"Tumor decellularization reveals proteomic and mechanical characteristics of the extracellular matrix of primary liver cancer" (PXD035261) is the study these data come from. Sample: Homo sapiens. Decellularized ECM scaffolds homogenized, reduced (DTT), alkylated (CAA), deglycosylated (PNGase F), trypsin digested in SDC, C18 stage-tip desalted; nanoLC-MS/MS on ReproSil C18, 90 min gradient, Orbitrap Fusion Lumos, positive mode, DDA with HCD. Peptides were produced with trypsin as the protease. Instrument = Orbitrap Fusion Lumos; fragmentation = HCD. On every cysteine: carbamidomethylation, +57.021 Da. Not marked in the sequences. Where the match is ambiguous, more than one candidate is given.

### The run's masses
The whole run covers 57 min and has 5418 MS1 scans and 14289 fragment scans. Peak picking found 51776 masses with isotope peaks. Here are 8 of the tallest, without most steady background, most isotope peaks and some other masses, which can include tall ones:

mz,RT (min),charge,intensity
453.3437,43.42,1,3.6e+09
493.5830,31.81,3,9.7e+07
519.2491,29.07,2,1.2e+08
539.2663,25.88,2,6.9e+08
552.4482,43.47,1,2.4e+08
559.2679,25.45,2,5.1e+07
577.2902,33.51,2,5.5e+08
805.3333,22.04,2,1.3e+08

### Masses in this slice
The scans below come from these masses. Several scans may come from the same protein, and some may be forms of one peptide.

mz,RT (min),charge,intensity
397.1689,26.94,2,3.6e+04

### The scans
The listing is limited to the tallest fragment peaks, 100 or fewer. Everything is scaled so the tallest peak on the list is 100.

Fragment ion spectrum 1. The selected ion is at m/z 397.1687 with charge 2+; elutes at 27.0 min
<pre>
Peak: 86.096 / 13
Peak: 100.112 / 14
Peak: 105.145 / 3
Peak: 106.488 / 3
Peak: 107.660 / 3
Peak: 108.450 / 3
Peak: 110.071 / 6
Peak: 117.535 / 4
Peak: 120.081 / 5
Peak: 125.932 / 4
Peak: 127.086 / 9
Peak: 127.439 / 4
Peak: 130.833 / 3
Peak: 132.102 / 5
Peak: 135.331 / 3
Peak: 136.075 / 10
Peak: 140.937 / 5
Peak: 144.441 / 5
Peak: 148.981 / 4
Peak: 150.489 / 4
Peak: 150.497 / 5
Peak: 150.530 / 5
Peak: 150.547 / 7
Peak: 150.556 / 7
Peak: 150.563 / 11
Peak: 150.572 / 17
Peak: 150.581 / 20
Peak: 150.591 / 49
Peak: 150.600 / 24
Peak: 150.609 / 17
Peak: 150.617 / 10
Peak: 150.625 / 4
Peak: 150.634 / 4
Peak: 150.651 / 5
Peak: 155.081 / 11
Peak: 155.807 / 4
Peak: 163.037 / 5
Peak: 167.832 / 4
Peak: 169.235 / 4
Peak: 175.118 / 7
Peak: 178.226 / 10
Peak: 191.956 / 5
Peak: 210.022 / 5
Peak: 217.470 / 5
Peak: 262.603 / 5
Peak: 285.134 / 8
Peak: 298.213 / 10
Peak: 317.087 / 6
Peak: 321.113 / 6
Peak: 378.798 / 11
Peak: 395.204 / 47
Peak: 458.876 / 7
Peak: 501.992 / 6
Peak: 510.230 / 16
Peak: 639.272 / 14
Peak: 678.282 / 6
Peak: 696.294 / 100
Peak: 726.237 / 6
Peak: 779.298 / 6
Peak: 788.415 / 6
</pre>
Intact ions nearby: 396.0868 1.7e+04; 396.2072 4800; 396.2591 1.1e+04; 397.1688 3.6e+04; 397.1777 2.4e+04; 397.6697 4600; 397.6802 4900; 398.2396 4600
ID: none found

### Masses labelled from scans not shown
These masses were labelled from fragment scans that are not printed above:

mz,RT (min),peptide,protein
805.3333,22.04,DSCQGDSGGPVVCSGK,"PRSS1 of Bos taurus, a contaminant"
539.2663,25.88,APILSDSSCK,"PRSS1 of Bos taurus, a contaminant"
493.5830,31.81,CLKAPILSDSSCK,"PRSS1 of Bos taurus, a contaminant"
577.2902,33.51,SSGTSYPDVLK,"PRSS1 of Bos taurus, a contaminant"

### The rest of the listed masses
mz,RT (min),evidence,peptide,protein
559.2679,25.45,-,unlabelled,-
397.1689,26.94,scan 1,unlabelled,-
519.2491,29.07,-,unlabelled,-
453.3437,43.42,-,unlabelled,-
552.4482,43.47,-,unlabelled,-